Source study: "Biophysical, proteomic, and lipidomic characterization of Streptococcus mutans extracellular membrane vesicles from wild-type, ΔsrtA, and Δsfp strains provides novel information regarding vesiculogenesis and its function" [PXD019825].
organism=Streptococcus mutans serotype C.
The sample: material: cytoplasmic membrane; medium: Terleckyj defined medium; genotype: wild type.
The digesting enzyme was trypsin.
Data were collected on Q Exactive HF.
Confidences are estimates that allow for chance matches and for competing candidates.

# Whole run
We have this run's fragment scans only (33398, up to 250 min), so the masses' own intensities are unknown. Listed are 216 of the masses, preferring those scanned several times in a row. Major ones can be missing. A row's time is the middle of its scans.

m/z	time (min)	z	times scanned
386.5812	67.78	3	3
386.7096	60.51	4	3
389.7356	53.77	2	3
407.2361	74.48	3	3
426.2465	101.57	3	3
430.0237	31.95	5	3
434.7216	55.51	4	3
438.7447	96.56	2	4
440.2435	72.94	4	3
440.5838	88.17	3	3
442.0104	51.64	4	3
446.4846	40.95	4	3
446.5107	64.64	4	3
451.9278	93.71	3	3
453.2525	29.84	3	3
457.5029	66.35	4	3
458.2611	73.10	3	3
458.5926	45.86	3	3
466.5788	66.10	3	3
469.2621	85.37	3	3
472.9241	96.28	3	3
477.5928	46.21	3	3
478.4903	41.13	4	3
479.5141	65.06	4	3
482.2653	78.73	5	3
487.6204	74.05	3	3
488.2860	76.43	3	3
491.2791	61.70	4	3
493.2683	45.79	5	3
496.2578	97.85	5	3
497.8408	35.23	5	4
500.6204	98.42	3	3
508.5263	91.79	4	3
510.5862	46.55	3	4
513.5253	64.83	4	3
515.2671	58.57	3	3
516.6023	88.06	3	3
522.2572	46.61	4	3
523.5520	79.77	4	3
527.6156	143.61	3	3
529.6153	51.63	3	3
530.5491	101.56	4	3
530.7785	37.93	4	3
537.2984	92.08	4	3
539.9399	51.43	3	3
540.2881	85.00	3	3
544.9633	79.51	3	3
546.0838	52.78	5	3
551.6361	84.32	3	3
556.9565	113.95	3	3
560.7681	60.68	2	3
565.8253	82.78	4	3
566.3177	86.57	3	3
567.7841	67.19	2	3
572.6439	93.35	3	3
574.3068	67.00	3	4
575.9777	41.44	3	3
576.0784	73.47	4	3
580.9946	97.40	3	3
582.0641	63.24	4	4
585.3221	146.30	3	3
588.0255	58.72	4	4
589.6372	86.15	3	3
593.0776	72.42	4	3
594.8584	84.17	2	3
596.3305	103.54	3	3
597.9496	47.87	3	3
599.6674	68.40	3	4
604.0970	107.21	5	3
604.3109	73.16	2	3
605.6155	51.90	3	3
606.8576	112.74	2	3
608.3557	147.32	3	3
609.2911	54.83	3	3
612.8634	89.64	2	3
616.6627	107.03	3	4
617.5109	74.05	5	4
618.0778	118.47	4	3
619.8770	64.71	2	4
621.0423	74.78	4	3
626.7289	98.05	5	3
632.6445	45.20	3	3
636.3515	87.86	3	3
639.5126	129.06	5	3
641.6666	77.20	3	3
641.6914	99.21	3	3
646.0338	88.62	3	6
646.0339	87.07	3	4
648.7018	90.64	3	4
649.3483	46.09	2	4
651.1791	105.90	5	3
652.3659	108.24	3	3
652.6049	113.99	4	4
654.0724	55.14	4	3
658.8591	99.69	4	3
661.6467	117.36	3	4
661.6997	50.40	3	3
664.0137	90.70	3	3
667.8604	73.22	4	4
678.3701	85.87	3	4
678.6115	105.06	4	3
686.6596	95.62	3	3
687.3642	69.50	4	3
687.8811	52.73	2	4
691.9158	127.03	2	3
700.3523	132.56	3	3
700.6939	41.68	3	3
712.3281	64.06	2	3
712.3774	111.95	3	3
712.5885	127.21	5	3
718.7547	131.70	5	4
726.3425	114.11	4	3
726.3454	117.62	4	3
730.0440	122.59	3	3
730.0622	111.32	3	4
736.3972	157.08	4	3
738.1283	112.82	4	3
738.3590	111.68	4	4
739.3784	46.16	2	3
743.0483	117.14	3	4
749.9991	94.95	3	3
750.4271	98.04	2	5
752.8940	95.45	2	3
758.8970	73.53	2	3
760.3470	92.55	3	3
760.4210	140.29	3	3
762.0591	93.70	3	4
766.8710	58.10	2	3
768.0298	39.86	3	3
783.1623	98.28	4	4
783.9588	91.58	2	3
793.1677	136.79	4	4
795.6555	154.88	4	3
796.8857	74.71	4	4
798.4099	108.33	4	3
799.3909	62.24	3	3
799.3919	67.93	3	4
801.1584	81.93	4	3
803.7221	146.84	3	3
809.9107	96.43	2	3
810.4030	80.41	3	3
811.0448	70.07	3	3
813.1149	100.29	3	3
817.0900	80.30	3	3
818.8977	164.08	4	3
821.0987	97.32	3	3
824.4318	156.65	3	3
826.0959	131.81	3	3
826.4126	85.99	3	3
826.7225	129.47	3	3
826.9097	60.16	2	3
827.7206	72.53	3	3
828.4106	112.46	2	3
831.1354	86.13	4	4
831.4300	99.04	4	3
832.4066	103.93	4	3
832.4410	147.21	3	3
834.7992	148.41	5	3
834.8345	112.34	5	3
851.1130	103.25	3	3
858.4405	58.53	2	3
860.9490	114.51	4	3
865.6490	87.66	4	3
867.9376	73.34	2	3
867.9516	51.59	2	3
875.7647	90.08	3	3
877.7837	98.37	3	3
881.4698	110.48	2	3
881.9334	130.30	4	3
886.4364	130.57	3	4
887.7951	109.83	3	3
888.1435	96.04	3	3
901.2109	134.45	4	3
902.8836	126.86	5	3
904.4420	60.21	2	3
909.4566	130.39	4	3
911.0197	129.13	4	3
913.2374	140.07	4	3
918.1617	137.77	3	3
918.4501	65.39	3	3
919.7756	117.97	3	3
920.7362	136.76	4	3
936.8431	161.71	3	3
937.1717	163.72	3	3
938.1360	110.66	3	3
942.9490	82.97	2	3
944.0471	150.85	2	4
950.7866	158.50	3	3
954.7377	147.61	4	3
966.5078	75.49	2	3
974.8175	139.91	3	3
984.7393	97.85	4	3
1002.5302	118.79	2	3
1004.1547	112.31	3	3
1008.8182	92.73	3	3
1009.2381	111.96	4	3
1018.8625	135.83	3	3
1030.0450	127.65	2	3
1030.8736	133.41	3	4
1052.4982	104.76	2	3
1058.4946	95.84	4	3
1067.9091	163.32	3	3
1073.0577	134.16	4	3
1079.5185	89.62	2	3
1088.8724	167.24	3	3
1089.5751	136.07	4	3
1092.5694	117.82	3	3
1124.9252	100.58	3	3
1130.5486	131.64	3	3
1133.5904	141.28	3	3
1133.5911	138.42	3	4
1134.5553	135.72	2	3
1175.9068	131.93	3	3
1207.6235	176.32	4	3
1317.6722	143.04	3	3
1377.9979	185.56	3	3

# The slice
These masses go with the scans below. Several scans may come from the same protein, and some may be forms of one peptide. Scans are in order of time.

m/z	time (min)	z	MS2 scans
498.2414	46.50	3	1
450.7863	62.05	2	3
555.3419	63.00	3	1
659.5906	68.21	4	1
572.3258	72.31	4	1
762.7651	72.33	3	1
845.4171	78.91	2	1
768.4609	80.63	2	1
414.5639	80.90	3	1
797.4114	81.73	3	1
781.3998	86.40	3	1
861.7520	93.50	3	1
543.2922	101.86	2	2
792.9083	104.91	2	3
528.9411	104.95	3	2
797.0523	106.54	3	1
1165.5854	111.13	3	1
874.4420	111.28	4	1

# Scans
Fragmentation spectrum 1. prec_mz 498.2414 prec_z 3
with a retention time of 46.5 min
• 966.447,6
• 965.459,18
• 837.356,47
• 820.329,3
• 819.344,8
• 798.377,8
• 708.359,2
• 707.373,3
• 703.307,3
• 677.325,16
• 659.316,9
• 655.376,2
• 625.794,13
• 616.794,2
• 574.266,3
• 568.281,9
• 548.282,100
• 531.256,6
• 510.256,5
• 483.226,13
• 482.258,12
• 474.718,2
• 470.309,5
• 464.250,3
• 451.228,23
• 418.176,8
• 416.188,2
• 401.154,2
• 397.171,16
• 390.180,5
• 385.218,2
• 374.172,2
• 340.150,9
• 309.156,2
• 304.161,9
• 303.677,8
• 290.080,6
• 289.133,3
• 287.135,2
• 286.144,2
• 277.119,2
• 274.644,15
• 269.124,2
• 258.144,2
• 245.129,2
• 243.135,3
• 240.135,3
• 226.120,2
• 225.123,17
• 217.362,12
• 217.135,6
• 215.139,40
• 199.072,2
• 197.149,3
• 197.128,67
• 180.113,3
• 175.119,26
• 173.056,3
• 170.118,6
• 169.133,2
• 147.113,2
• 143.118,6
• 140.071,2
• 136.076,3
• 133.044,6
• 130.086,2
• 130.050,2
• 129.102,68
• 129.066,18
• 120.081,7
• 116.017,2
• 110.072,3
Call: EIDGIKC[+57.0215]EPFER
ID confidence: almost certain, 99%
Competing matches: n/a
From: Large ribosomal subunit assembly factor BipA (bipA, Q8DVE5)
Explained peaks: 175.12 (y1); 304.16 (y2); 451.23 (y3); 226.12 (y3^2); 548.28 (y4); 274.64 (y4^2); 677.33 (y5); 837.36 (y6); 965.46 (y7); 483.23 (y7^2); 568.28 (y9^2); 625.79 (y10^2); 243.14 (b2); 287.14 (y2-NH3); 531.26 (y4-NH3); 659.32 (y5-H2O); 819.34 (y6-H2O); 820.33 (y6-NH3); 474.72 (y7-NH3^2); 616.79 (y10-H2O^2); 225.12 (b2-H2O); 340.15 (b3-H2O); 397.17 (b4-H2O); 510.26 (b5-H2O); 798.38 (b7-H2O); 215.14 (a2); 173.06 (internal-DG); 217.14 (internal-PF-CO); 245.13 (internal-PF); 277.12 (internal-FE); 289.13 (internal-KC[+57.0215]); 290.08 (internal-C[+57.0215]E); 374.17 (internal-EPF); 418.18 (internal-KC[+57.0215]E); 120.08 (imm(F)); 133.04 (imm(C(cam)))

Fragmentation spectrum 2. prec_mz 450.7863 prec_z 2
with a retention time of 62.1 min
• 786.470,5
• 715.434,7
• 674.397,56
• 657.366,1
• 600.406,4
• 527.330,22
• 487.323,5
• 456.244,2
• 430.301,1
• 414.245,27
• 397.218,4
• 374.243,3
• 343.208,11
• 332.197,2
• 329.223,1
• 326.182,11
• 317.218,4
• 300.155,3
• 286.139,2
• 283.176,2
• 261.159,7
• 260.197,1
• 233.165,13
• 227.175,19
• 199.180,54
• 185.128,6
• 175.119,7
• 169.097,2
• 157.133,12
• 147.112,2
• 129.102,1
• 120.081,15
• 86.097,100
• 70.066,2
Call: LIFLAPAR
ID confidence: almost certain, 99%
Competing matches: n/a
From: Large ribosomal subunit assembly factor BipA (bipA, Q8DVE5)
Explained peaks: 175.12 (y1); 343.21 (y3); 414.25 (y4); 527.33 (y5); 674.40 (y6); 227.18 (b2); 374.24 (b3); 487.32 (b4); 326.18 (y3-NH3); 397.22 (y4-NH3); 657.37 (y6-NH3); 199.18 (a2); 157.13 (internal-LA-CO); 169.10 (internal-AP); 185.13 (internal-LA); 233.17 (internal-IF-CO); 261.16 (internal-IF); 332.20 (internal-FLA); 70.07 (imm(P)); 86.10 (imm(L/I)); 120.08 (imm(F))

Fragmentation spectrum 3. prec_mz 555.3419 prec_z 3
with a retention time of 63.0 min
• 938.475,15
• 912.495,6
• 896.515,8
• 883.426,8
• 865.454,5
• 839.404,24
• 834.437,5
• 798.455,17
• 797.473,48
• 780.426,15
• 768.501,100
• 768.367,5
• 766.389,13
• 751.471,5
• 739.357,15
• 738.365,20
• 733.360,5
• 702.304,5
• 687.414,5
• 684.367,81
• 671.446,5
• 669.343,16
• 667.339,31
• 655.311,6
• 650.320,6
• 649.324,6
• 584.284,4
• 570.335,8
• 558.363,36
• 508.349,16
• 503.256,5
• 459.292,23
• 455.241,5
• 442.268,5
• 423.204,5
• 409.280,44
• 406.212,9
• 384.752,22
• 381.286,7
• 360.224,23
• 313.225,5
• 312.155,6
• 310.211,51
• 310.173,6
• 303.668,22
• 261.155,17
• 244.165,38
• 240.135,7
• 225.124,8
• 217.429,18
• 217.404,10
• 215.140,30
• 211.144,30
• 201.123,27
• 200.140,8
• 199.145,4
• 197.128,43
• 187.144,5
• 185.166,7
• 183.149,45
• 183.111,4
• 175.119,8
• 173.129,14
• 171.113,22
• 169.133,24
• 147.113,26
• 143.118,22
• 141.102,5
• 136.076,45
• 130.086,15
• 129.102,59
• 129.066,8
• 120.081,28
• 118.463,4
Call: KALEQNLVPIVVVNK
ID confidence: almost certain, 99%
Competing matches: n/a
From: Large ribosomal subunit assembly factor BipA (bipA, Q8DVE5)
Explained peaks: 147.11 (y1); 261.16 (y2); 360.22 (y3); 459.29 (y4); 558.36 (y5); 671.45 (y6); 768.50 (y7); 384.75 (y7^2); 200.14 (b2); 313.23 (b3); 442.27 (b4); 570.34 (b5); 684.37 (b6); 896.52 (b8); 129.10 (y1-H2O); 130.09 (y1-NH3); 751.47 (y7-NH3); 183.11 (b2-NH3); 667.34 (b6-NH3); 780.43 (b7-NH3); 310.21 (internal-LVP); 409.28 (internal-VPIV); 508.35 (internal-PIVVV)

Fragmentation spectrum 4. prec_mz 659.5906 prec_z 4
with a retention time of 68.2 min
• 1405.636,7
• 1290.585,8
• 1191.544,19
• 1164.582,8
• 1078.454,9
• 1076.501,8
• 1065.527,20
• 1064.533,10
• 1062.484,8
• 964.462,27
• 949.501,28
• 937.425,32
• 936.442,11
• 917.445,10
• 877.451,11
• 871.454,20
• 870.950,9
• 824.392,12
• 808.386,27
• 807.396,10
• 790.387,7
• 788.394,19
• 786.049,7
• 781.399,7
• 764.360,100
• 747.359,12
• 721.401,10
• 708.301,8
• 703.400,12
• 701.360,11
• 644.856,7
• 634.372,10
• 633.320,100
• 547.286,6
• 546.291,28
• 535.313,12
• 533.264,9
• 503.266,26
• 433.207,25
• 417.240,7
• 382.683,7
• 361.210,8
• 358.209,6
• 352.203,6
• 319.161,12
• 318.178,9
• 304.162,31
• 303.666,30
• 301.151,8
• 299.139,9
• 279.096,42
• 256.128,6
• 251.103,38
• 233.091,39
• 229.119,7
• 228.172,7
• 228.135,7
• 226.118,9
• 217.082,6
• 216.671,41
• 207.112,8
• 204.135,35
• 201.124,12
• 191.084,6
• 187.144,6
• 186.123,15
Call: HRGALVSIDTGKATTYSIMSIEER
ID confidence: highly likely, 90%
Competing matches: n/a
From: Large ribosomal subunit assembly factor BipA (bipA, Q8DVE5)
Explained peaks: 304.16 (y2); 433.21 (y3); 546.29 (y4); 633.32 (y5); 764.36 (y6); 382.68 (y6^2); 877.45 (y7); 964.46 (y8); 781.40 (y22^3); 535.31 (b5); 634.37 (b6); 721.40 (b7); 361.21 (b7^2); 703.40 (b7-H2O); 352.20 (b7-H2O^2); 644.86 (b13-H2O^2); 870.95 (b17-H2O^2); 871.45 (b17-NH3^2); 358.21 (internal-TGKA)

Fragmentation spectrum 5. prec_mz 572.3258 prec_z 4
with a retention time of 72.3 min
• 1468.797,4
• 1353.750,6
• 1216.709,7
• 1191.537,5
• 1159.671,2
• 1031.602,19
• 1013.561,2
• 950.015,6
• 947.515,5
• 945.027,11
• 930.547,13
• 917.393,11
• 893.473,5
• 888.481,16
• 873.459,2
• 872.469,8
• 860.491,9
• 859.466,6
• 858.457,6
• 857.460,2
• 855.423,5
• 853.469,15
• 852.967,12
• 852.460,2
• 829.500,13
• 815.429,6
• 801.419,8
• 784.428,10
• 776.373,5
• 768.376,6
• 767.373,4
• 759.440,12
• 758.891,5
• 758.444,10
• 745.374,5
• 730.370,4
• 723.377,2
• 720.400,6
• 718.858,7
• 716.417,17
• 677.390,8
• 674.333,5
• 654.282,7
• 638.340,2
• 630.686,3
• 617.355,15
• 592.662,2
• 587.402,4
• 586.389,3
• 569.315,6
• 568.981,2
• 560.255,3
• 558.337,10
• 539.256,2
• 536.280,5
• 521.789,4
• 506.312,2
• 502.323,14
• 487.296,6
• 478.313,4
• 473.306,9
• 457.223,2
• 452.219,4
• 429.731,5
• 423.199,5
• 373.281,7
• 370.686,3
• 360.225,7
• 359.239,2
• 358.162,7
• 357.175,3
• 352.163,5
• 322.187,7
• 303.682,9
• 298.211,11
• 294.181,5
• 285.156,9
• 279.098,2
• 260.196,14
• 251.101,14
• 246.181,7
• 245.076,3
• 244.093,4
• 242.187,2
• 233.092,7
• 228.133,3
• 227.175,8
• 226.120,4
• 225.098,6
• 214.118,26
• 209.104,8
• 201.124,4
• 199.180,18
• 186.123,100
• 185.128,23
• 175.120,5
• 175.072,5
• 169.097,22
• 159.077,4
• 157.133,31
Call: NVAIIAHVDHGKTTLVDELLK
ID confidence: almost certain, 99%
Competing matches: n/a
From: Large ribosomal subunit assembly factor BipA (bipA, Q8DVE5)
Explained peaks: 260.20 (y2); 373.28 (y3); 502.32 (y4); 617.36 (y5); 716.42 (y6); 829.50 (y7); 930.55 (y8); 1031.60 (y9); 1216.71 (y11); 677.39 (y12^2); 1468.80 (y13); 784.43 (y14^2); 852.97 (y15^2); 568.98 (y15^3); 888.48 (y16^2); 592.66 (y16^3); 945.03 (y17^2); 214.12 (b2); 285.16 (b3); 242.19 (y2-H2O); 186.12 (a2); 157.13 (internal-AI-CO); 185.13 (internal-AI); 199.18 (internal-II-CO); 209.10 (internal-AH); 227.18 (internal-II); 245.08 (internal-DE); 298.21 (internal-AII); 322.19 (internal-IAH); 352.16 (internal-HVD); 358.16 (internal-DEL); 423.20 (internal-AHVD); 853.47 (y15^2 M+1)

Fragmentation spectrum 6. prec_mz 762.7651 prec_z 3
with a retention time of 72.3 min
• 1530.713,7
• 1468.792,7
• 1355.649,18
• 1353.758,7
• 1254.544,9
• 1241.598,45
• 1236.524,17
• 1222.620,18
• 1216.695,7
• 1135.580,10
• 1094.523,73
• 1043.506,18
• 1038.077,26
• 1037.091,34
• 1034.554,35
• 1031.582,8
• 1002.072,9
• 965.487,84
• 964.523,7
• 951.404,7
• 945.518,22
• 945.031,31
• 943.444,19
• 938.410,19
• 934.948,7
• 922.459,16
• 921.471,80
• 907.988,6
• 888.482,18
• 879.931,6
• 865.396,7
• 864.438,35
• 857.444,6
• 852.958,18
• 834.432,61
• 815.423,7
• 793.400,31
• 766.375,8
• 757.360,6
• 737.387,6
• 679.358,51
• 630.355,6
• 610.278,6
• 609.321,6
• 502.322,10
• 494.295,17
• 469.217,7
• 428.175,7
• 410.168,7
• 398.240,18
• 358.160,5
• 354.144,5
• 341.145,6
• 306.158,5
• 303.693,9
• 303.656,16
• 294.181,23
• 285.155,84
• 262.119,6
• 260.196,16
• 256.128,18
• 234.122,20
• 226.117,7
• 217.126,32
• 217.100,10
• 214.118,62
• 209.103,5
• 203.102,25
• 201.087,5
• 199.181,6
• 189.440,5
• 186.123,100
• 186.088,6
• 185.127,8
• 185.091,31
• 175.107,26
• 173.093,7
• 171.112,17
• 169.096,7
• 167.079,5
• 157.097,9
Same neutral mass as scan 5, in a different charge state and at about the same time. Shared peaks include that scan's y2, y4, y9, y11, y13, y15^2, y16^2 and y17^2.
Call: NVAIIAHVDHGKTTLVDELLK
ID confidence: almost certain, 99%
Competing matches: n/a
From: Large ribosomal subunit assembly factor BipA (bipA, Q8DVE5)
Explained peaks: 260.20 (y2); 502.32 (y4); 1031.58 (y9); 1216.70 (y11); 1353.76 (y12); 1468.79 (y13); 852.96 (y15^2); 888.48 (y16^2); 945.03 (y17^2); 1037.09 (y19^2); 214.12 (b2); 285.16 (b3); 398.24 (b4); 494.30 (b5-NH3); 186.12 (a2); 358.16 (internal-DEL)

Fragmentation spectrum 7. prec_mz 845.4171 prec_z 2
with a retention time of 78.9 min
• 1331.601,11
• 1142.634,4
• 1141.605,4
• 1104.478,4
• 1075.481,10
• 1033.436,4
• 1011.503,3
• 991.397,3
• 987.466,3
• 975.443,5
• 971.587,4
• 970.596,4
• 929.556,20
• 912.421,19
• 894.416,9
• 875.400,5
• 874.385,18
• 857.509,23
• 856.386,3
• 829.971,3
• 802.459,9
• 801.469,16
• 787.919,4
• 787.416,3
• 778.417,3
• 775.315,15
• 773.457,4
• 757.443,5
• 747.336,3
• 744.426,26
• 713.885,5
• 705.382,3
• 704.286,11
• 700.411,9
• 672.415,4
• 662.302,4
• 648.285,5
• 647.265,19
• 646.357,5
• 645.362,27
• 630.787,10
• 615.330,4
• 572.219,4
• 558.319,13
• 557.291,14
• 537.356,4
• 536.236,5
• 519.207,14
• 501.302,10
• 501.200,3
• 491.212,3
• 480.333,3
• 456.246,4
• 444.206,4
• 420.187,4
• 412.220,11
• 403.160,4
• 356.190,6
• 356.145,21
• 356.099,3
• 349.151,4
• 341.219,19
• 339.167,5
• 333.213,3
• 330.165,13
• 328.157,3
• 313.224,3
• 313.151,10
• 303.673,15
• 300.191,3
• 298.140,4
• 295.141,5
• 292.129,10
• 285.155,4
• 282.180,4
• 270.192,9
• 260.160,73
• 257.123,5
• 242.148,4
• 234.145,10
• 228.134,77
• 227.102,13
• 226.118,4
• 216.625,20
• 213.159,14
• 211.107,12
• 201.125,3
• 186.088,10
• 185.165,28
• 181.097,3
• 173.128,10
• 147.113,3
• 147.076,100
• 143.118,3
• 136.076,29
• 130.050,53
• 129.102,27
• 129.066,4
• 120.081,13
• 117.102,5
Call: VQIDTPEEYQGAVIQ
ID confidence: almost certain, 99%
Competing matches: n/a
From: Large ribosomal subunit assembly factor BipA (bipA, Q8DVE5)
Explained peaks: 147.08 (y1); 260.16 (y2); 778.42 (y7); 228.13 (b2); 341.22 (b3); 456.25 (b4); 557.29 (b5); 912.42 (b8); 1075.48 (b9); 1331.60 (b12); 129.07 (y1-H2O); 130.05 (y1-NH3); 242.15 (y2-H2O); 211.11 (b2-NH3); 894.42 (b8-H2O); 313.22 (a3); 257.12 (internal-QGA); 330.17 (internal-IDT); 349.15 (internal-YQG); 356.15 (internal-PEE); 356.19 (internal-QGAV); 420.19 (internal-YQGA); 519.21 (internal-PEEY); 647.27 (internal-PEEYQ); 704.29 (internal-PEEYQG); 136.08 (imm(Y))

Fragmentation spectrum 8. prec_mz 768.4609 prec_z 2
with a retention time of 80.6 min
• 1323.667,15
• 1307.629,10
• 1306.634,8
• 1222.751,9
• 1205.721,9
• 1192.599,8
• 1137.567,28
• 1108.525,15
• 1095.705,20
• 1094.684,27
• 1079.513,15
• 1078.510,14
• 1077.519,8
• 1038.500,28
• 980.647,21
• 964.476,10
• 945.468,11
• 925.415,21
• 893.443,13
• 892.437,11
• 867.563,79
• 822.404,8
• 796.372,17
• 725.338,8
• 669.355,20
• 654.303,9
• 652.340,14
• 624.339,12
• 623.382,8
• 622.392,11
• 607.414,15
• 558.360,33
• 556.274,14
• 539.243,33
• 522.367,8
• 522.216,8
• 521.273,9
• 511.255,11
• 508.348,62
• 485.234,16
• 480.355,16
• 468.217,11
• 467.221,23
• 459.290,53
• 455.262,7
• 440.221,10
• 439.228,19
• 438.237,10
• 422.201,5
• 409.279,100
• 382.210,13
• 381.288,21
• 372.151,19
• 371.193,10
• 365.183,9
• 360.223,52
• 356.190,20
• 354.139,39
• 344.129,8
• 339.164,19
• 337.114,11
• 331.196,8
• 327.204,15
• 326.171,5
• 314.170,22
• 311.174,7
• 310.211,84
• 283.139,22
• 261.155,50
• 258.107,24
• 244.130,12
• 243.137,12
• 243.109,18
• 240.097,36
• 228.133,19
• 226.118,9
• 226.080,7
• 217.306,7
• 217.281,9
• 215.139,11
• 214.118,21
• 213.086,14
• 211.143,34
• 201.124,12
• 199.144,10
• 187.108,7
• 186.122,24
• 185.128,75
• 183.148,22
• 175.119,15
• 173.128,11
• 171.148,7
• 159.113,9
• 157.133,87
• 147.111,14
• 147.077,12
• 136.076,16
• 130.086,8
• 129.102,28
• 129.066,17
Compared with scan 3, this peptide measures about 128.10 Da lighter. Recurring here: that scan's y1, y2, y3, y4 and y5. Shifted by that mass: that scan's b3 to 185.13 (b2 here), b4 to 314.17 (b3 here), b6 to 556.27 (b5 here).
Call: ALEQNLVPIVVVNK
ID confidence: almost certain, 99%
Competing matches: n/a
From: Large ribosomal subunit assembly factor BipA (bipA, Q8DVE5)
Explained peaks: 147.11 (y1); 261.16 (y2); 360.22 (y3); 459.29 (y4); 558.36 (y5); 867.56 (y8); 980.65 (y9); 1094.68 (y10); 1222.75 (y11); 185.13 (b2); 314.17 (b3); 556.27 (b5); 669.36 (b6); 129.10 (y1-H2O); 130.09 (y1-NH3); 244.13 (y2-NH3); 1205.72 (y11-NH3); 539.24 (b5-NH3); 157.13 (a2); 310.21 (internal-LVP); 327.20 (internal-NLV); 354.14 (internal-EQN-H2O); 356.19 (internal-QNL); 371.19 (internal-LEQ); 372.15 (internal-EQN); 409.28 (internal-VPIV); 455.26 (internal-QNLV); 485.23 (internal-LEQN); 508.35 (internal-PIVVV); 622.39 (internal-PIVVVN)
Likely interfering peptide: NVSVVIEAAAMNYR/2 at m/z 768.90, with 175.12 (y1); 214.12 (b2); 654.30 (y5); 725.34 (y6); 796.37 (y7); 925.42 (y8); 1038.50 (y9); 1137.57 (y10); 1323.67 (y12)

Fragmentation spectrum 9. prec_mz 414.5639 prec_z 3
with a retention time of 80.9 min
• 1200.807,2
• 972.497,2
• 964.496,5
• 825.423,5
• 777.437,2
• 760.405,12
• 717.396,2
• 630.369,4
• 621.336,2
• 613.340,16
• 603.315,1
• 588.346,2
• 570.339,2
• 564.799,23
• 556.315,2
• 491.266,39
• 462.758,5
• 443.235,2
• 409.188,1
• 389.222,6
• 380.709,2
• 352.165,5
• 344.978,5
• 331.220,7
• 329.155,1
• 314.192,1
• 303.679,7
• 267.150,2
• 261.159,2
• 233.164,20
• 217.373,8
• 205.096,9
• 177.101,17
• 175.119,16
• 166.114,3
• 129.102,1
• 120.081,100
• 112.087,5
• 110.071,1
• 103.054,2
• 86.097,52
Call: LFGFFGLERR
ID confidence: almost certain, 99%
Competing matches: n/a
From: Large ribosomal subunit assembly factor BipA (bipA, Q8DVE5)
Explained peaks: 175.12 (y1); 331.22 (y2); 166.11 (y2^2); 630.37 (y5); 777.44 (y6); 389.22 (y6^2); 462.76 (y7^2); 491.27 (y8^2); 564.80 (y9^2); 261.16 (b2); 314.19 (y2-NH3); 443.24 (y3-NH3); 556.32 (y4-NH3); 613.34 (y5-NH3); 760.41 (y6-NH3); 380.71 (y6-NH3^2); 964.50 (y8-NH3); 233.16 (a2); 177.10 (internal-FG-CO); 205.10 (internal-FG); 352.17 (internal-FGF); 409.19 (internal-GFFG); 86.10 (imm(L/I)); 112.09 (imm(R-NH3)); 120.08 (imm(F))

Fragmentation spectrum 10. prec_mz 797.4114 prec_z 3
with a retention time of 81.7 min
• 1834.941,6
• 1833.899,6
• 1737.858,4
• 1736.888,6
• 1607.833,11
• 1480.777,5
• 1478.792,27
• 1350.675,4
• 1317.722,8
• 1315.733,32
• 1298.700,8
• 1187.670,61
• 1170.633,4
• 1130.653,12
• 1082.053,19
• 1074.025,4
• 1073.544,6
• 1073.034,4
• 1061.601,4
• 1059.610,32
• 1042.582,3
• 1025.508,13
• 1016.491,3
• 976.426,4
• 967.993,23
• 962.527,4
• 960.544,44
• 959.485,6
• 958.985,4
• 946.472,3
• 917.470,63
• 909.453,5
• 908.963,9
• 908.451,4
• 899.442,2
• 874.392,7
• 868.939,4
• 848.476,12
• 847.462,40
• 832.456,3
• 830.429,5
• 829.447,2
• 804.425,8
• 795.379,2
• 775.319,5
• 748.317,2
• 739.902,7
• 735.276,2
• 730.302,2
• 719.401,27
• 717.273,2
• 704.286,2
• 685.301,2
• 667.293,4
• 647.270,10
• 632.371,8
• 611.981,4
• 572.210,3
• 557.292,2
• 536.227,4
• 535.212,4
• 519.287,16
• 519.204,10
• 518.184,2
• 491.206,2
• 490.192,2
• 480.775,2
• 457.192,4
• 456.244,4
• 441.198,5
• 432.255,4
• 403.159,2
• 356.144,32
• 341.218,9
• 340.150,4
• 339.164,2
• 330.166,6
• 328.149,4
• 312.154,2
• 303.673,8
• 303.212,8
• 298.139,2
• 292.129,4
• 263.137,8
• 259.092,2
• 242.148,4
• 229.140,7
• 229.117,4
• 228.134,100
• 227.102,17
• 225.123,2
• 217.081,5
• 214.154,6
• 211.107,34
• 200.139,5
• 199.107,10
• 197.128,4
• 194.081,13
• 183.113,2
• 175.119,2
Against scan 7, this peptide measures about 700.39 Da heavier. Shared peaks include that scan's b2, b3, b4 and b5. Shifted by that mass: that scan's y1 to 847.46 (y7 here), y2 to 960.54 (y8 here), y7 to 1478.79 (y13 here).
Call: VQIDTPEEYQGAVIQSLSERK
ID confidence: almost certain, 99%
Competing matches: n/a
From: Large ribosomal subunit assembly factor BipA (bipA, Q8DVE5)
Explained peaks: 303.21 (y2); 432.26 (y3); 519.29 (y4); 632.37 (y5); 719.40 (y6); 847.46 (y7); 960.54 (y8); 480.78 (y8^2); 1059.61 (y9); 1130.65 (y10); 1187.67 (y11); 1315.73 (y12); 1478.79 (y13); 739.90 (y13^2); 1607.83 (y14); 804.43 (y14^2); 1736.89 (y15); 868.94 (y15^2); 917.47 (y16^2); 967.99 (y17^2); 1025.51 (y18^2); 1082.05 (y19^2); 228.13 (b2); 341.22 (b3); 456.24 (b4); 557.29 (b5); 829.45 (y7-H2O); 830.43 (y7-NH3); 1042.58 (y9-NH3); 1170.63 (y11-NH3); 1298.70 (y12-NH3); 908.96 (y16-NH3^2); 958.99 (y17-H2O^2); 959.49 (y17-NH3^2); 1016.49 (y18-H2O^2); 1073.03 (y19-H2O^2); 1073.54 (y19-NH3^2); 211.11 (b2-NH3); 200.14 (a2); 199.11 (internal-TP); 214.15 (internal-QI-CO); 217.08 (internal-DT); 227.10 (internal-PE); 229.12 (internal-ID); 242.15 (internal-QI); 259.09 (internal-EE); 292.13 (internal-YQ); 312.15 (internal-IDT-H2O); 328.15 (internal-TPE); 330.17 (internal-IDT); 356.14 (internal-PEE); 457.19 (internal-TPEE); 519.20 (internal-PEEY); 647.27 (internal-PEEYQ); 704.29 (internal-PEEYQG)

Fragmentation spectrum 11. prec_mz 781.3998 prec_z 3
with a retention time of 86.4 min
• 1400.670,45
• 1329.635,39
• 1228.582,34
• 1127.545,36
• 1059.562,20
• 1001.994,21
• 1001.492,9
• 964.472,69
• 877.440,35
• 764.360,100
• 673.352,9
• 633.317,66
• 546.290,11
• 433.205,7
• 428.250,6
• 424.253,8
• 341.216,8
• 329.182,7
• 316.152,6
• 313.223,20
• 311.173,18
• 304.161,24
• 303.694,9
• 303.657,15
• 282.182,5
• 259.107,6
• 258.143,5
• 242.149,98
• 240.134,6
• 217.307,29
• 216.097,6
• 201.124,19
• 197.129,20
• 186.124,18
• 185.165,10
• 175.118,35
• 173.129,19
Compared with scan 4, this peptide measures about 293.16 Da lighter. Shared peaks include scan 4's y2, y3, y4, y5, y6, y7 and y8. Moved by the same mass: scan 4's b5 to 242.15 (b3 here), b6 to 341.22 (b4 here), b7 to 428.25 (b5 here).
Call: GALVSIDTGKATTYSIMSIEER
ID confidence: almost certain, 99%
Competing matches: n/a
From: Large ribosomal subunit assembly factor BipA (bipA, Q8DVE5)
Explained peaks: 175.12 (y1); 304.16 (y2); 433.21 (y3); 546.29 (y4); 633.32 (y5); 764.36 (y6); 877.44 (y7); 964.47 (y8); 1127.55 (y9); 1228.58 (y10); 1329.64 (y11); 1400.67 (y12); 1001.49 (y18^2); 242.15 (b3); 341.22 (b4); 428.25 (b5); 313.22 (a4); 173.13 (internal-SI-CO); 186.12 (internal-GK); 201.12 (internal-SI); 316.15 (internal-SID)

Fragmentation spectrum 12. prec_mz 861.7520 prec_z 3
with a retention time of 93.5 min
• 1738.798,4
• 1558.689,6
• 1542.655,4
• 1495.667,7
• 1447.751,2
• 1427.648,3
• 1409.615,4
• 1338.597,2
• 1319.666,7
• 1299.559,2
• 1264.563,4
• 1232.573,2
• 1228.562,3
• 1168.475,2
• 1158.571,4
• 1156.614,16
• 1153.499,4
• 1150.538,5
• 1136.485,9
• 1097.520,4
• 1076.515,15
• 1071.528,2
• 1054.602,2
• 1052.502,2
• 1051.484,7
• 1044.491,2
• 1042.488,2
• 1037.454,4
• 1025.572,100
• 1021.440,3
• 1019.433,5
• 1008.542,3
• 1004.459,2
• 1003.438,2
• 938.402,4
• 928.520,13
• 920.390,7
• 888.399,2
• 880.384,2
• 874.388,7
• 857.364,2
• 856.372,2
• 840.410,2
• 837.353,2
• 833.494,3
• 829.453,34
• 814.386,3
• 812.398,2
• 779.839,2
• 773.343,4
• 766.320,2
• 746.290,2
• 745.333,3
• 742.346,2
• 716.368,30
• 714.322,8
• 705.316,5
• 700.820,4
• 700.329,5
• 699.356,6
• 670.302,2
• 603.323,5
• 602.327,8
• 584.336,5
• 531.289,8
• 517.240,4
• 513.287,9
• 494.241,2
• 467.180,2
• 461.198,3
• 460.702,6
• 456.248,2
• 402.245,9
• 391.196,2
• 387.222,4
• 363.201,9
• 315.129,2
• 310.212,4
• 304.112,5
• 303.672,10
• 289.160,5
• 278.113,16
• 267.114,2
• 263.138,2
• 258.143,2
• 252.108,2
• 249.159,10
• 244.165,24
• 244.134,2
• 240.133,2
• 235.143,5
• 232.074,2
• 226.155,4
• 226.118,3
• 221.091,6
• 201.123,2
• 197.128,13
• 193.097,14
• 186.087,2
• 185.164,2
Call: GYGIMNHTFDKYMPVINAEIGGR
ID confidence: almost certain, 99%
Competing matches: n/a
From: Large ribosomal subunit assembly factor BipA (bipA, Q8DVE5)
Explained peaks: 289.16 (y3); 402.25 (y4); 531.29 (y5); 602.33 (y6); 716.37 (y7); 829.45 (y8); 928.52 (y9); 1025.57 (y10); 513.29 (y10^2); 1156.61 (y11); 1319.67 (y12); 1447.75 (y13); 221.09 (b2); 278.11 (b3); 391.20 (b4); 773.34 (b7); 874.39 (b8); 1021.44 (b9); 1136.49 (b10); 1264.56 (b11); 1427.65 (b12); 714.32 (b12^2); 1558.69 (b13); 779.84 (b13^2); 699.36 (y7-NH3); 456.25 (y9-NH3^2); 1008.54 (y10-NH3); 856.37 (b8-H2O); 857.36 (b8-NH3); 1003.44 (b9-H2O); 1409.62 (b12-H2O); 705.32 (b12-H2O^2); 193.10 (a2); 363.20 (a4); 186.09 (internal-NA); 197.13 (internal-PV); 252.11 (internal-NH); 310.21 (internal-PVI); 315.13 (internal-NAE)
Likely interfering peptide: AC[+57.0215]EKYNATLVYISTDYVFDGEKPVGQEWEVDDKPDPK/5 at m/z 862.01, with 232.07 (b2); 244.17 (y2); 584.34 (y5); 766.32 (b6); 837.35 (b7); 938.40 (b8); 1051.48 (b9)

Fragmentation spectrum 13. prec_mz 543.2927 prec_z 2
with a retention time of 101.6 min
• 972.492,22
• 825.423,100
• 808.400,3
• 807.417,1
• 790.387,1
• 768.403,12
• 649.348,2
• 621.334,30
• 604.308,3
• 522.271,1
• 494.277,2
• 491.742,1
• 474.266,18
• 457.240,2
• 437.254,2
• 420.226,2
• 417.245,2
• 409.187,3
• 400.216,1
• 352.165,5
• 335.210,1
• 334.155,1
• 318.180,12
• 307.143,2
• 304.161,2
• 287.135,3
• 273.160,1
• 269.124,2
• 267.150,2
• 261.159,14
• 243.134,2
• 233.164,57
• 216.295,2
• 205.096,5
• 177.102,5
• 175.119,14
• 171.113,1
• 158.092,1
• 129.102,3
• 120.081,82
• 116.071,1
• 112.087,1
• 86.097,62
Compared with scan 9, the neutral mass is about 156.10 Da lighter. The peaks in common include scan 9's b2 and y1. Moved by the same mass: that scan's y5 to 474.27 (y4 here), y6 to 621.33 (y5 here).
Call: LFGFFGLER
ID confidence: almost certain, 99%
Competing matches: n/a
From: Large ribosomal subunit assembly factor BipA (bipA, Q8DVE5)
Explained peaks: 175.12 (y1); 304.16 (y2); 417.25 (y3); 474.27 (y4); 621.33 (y5); 768.40 (y6); 825.42 (y7); 972.49 (y8); 261.16 (b2); 318.18 (b3); 158.09 (y1-NH3); 287.14 (y2-NH3); 400.22 (y3-NH3); 457.24 (y4-NH3); 604.31 (y5-NH3); 807.42 (y7-H2O); 808.40 (y7-NH3); 233.16 (a2); 171.11 (internal-GL); 177.10 (internal-FG-CO); 205.10 (internal-FG); 243.13 (internal-LE); 352.17 (internal-FGF); 409.19 (internal-GFFG); 86.10 (imm(L/I)); 112.09 (imm(R-NH3)); 120.08 (imm(F))

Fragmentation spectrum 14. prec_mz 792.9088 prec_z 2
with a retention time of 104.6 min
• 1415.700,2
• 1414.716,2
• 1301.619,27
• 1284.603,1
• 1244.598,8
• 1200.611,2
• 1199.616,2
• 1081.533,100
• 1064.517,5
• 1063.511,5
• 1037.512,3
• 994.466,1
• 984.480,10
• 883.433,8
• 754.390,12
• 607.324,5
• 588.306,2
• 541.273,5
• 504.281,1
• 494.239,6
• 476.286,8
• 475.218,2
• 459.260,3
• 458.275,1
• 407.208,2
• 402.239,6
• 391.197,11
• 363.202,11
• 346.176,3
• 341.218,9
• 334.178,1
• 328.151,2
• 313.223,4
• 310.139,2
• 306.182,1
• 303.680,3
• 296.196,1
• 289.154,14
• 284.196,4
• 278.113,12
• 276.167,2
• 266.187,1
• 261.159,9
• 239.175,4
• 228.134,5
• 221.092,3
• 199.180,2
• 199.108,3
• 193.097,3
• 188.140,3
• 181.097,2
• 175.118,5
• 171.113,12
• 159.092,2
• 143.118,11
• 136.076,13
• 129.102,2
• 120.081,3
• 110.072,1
Call: GLIGYPTEFLSMTR
ID confidence: almost certain, 99%
Competing matches: n/a
From: Large ribosomal subunit assembly factor BipA (bipA, Q8DVE5)
Explained peaks: 175.12 (y1); 276.17 (y2); 407.21 (y3); 494.24 (y4); 607.32 (y5); 754.39 (y6); 883.43 (y7); 984.48 (y8); 1081.53 (y9); 541.27 (y9^2); 1244.60 (y10); 1301.62 (y11); 171.11 (b2); 284.20 (b3); 341.22 (b4); 504.28 (b5); 1284.60 (y11-NH3); 266.19 (b3-H2O); 143.12 (a2); 313.22 (a4); 476.29 (a5); 181.10 (internal-PT-H2O); 193.10 (internal-GY-CO); 199.11 (internal-PT); 221.09 (internal-GY); 261.16 (internal-FL); 310.14 (internal-PTE-H2O); 328.15 (internal-PTE); 334.18 (internal-IGY); 475.22 (internal-PTEF); 588.31 (internal-PTEFL); 120.08 (imm(F)); 136.08 (imm(Y))

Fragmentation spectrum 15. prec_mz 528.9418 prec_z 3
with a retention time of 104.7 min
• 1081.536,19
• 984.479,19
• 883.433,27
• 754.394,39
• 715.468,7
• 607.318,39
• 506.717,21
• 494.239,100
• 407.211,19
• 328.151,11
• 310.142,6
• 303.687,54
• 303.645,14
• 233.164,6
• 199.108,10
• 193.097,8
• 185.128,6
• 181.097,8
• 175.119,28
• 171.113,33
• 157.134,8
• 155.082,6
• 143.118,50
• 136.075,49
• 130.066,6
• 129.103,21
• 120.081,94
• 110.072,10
The same neutral mass as scan 14, at another charge and at about the same time. The peaks in common include that scan's y1, y3, y4, y5, y6, y7, y8 and y9.
Call: GLIGYPTEFLSMTR
ID confidence: almost certain, 99%
Competing matches: n/a
From: Large ribosomal subunit assembly factor BipA (bipA, Q8DVE5)
Explained peaks: 175.12 (y1); 407.21 (y3); 494.24 (y4); 607.32 (y5); 754.39 (y6); 883.43 (y7); 984.48 (y8); 1081.54 (y9); 171.11 (b2); 143.12 (a2); 181.10 (internal-PT-H2O); 199.11 (internal-PT); 310.14 (internal-PTE-H2O); 328.15 (internal-PTE); 120.08 (imm(F)); 136.08 (imm(Y))

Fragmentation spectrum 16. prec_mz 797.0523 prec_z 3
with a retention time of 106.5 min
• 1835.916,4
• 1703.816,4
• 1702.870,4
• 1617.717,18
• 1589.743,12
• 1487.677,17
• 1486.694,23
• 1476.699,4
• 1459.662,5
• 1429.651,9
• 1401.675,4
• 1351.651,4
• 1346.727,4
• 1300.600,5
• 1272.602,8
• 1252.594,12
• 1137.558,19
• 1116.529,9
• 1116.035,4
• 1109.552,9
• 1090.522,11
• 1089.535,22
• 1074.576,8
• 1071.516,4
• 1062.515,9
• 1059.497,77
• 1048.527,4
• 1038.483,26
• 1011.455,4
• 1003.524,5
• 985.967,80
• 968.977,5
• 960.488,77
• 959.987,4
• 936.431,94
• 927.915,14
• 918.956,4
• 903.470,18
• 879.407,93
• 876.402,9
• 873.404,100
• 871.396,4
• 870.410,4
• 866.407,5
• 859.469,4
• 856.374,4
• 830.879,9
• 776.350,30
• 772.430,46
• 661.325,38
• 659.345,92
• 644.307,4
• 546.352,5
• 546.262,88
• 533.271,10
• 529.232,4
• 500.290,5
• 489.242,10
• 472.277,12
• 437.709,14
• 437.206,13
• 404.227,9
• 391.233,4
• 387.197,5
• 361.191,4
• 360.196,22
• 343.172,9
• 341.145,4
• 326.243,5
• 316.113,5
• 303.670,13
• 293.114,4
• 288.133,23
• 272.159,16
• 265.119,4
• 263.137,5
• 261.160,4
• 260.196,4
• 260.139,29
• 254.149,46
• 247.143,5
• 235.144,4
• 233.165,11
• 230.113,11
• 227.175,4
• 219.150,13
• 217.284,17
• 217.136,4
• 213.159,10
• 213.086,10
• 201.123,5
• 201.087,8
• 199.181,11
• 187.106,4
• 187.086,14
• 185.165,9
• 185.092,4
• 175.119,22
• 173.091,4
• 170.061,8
Call: GTIFVNPGTEVYEGMIIGENAR and a sodium ion in place of a proton (+21.982 Da), position not fixed by the fragments
ID confidence: highly likely, 90%
Competing matches: n/a
From: Large ribosomal subunit assembly factor BipA (bipA, Q8DVE5)
Explained peaks: 175.12 (y1); 360.20 (y3); 489.24 (y4); 546.26 (y5); 659.35 (y6); 772.43 (y7); 903.47 (y8); 960.49 (y9); 1089.54 (y10); 1252.59 (y11); 1351.65 (y12); 830.88 (y15^2); 879.41 (y16^2); 936.43 (y17^2); 985.97 (y18^2); 1059.50 (y19^2); 1116.04 (y20^2); 272.16 (b3); 1038.48 (b10); 1137.56 (b11); 1300.60 (b12); 1429.65 (b13); 1486.69 (b14); 1617.72 (b15); 343.17 (y3-NH3); 529.23 (y5-NH3); 265.12 (y5-NH3^2); 1071.52 (y10-H2O); 870.41 (y16-H2O^2); 927.92 (y17-NH3^2); 254.15 (b3-H2O); 500.29 (b5-H2O); 1109.55 (a11); 199.18 (internal-II-CO); 219.15 (internal-FV-CO); 227.18 (internal-II); 233.17 (internal-IF-CO); 235.14 (internal-VY-CO); 247.14 (internal-FV); 261.16 (internal-IF); 263.14 (internal-VY); 293.11 (internal-YE); 1116.53 (y20^2 M+1)

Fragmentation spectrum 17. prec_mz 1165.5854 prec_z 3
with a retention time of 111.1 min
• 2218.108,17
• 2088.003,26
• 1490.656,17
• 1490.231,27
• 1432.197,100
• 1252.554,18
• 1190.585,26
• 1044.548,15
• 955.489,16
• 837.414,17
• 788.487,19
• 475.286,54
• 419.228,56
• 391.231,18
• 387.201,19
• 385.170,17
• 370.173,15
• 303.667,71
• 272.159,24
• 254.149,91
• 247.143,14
Call: GTIFVNPGTEVYEGMIIGENARENDLTVNITK
ID confidence: highly likely, 90%
Competing matches: n/a
From: Large ribosomal subunit assembly factor BipA (bipA, Q8DVE5)
Explained peaks: 475.29 (y4); 788.49 (y7); 837.41 (y15^2); 1044.55 (y19^2); 1190.59 (y21^2); 1432.20 (y26^2); 272.16 (b3); 419.23 (b4); 254.15 (b3-H2O); 391.23 (a4); 247.14 (internal-FV); 370.17 (internal-NPGT); 385.17 (internal-PGTE)

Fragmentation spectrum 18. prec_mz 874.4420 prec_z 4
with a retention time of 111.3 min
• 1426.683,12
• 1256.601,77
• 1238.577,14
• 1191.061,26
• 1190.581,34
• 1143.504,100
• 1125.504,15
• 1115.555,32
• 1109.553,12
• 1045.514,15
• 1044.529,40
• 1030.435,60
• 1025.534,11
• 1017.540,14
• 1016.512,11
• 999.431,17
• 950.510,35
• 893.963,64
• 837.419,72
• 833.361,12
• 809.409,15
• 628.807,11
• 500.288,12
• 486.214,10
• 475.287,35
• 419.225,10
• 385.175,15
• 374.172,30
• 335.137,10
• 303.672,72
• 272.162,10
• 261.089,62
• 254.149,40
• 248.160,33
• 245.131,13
Same neutral mass as scan 17, at another charge and at about the same time. Shared peaks include scan 17's b3, b4, y4, y15^2, y19^2 and y21^2.
Call: GTIFVNPGTEVYEGMIIGENARENDLTVNITK
ID confidence: highly likely, 90%
Competing matches: n/a
From: Large ribosomal subunit assembly factor BipA (bipA, Q8DVE5)
Explained peaks: 248.16 (y2); 475.29 (y4); 1017.54 (y9); 837.42 (y15^2); 893.96 (y16^2); 950.51 (y17^2); 1044.53 (y19^2); 1190.58 (y21^2); 272.16 (b3); 419.23 (b4); 1016.51 (b10); 1115.56 (b11); 254.15 (b3-H2O); 500.29 (b5-H2O); 245.13 (internal-MI)

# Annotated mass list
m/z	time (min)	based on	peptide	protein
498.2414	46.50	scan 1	EIDGIKC[+57.0215]EPFER	bipA
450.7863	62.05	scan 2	LIFLAPAR	bipA
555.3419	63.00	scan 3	KALEQNLVPIVVVNK	bipA
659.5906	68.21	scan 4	HRGALVSIDTGKATTYSIMSIEER	bipA
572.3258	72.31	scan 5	NVAIIAHVDHGKTTLVDELLK	bipA
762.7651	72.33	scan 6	NVAIIAHVDHGKTTLVDELLK	bipA
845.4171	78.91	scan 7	VQIDTPEEYQGAVIQ	bipA
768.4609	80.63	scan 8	ALEQNLVPIVVVNK	bipA
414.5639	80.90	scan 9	LFGFFGLERR	bipA
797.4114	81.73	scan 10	VQIDTPEEYQGAVIQSLSERK	bipA
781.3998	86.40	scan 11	GALVSIDTGKATTYSIMSIEER	bipA
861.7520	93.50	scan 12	GYGIMNHTFDKYMPVINAEIGGR	bipA
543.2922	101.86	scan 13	LFGFFGLER	bipA
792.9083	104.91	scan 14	GLIGYPTEFLSMTR	bipA
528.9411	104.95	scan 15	GLIGYPTEFLSMTR	bipA
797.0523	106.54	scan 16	GTIFVNPGTEVYEGMIIGENAR and a sodium ion in place of a proton (+21.982 Da), position not fixed by the fragments	bipA
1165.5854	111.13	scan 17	GTIFVNPGTEVYEGMIIGENARENDLTVNITK	bipA
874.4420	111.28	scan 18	GTIFVNPGTEVYEGMIIGENARENDLTVNITK	bipA

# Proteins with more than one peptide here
- Scans 1, 2, 3, 4, 5, 6, 7, 8, 9, 10, 11, 12, 13, 14, 15, 16, 17 and 18: 15 peptides of Large ribosomal subunit assembly factor BipA (bipA, Q8DVE5). These scans cover residues 10-30, 118-132, 259-268, 396-428 and 444-544 of its 614 residues.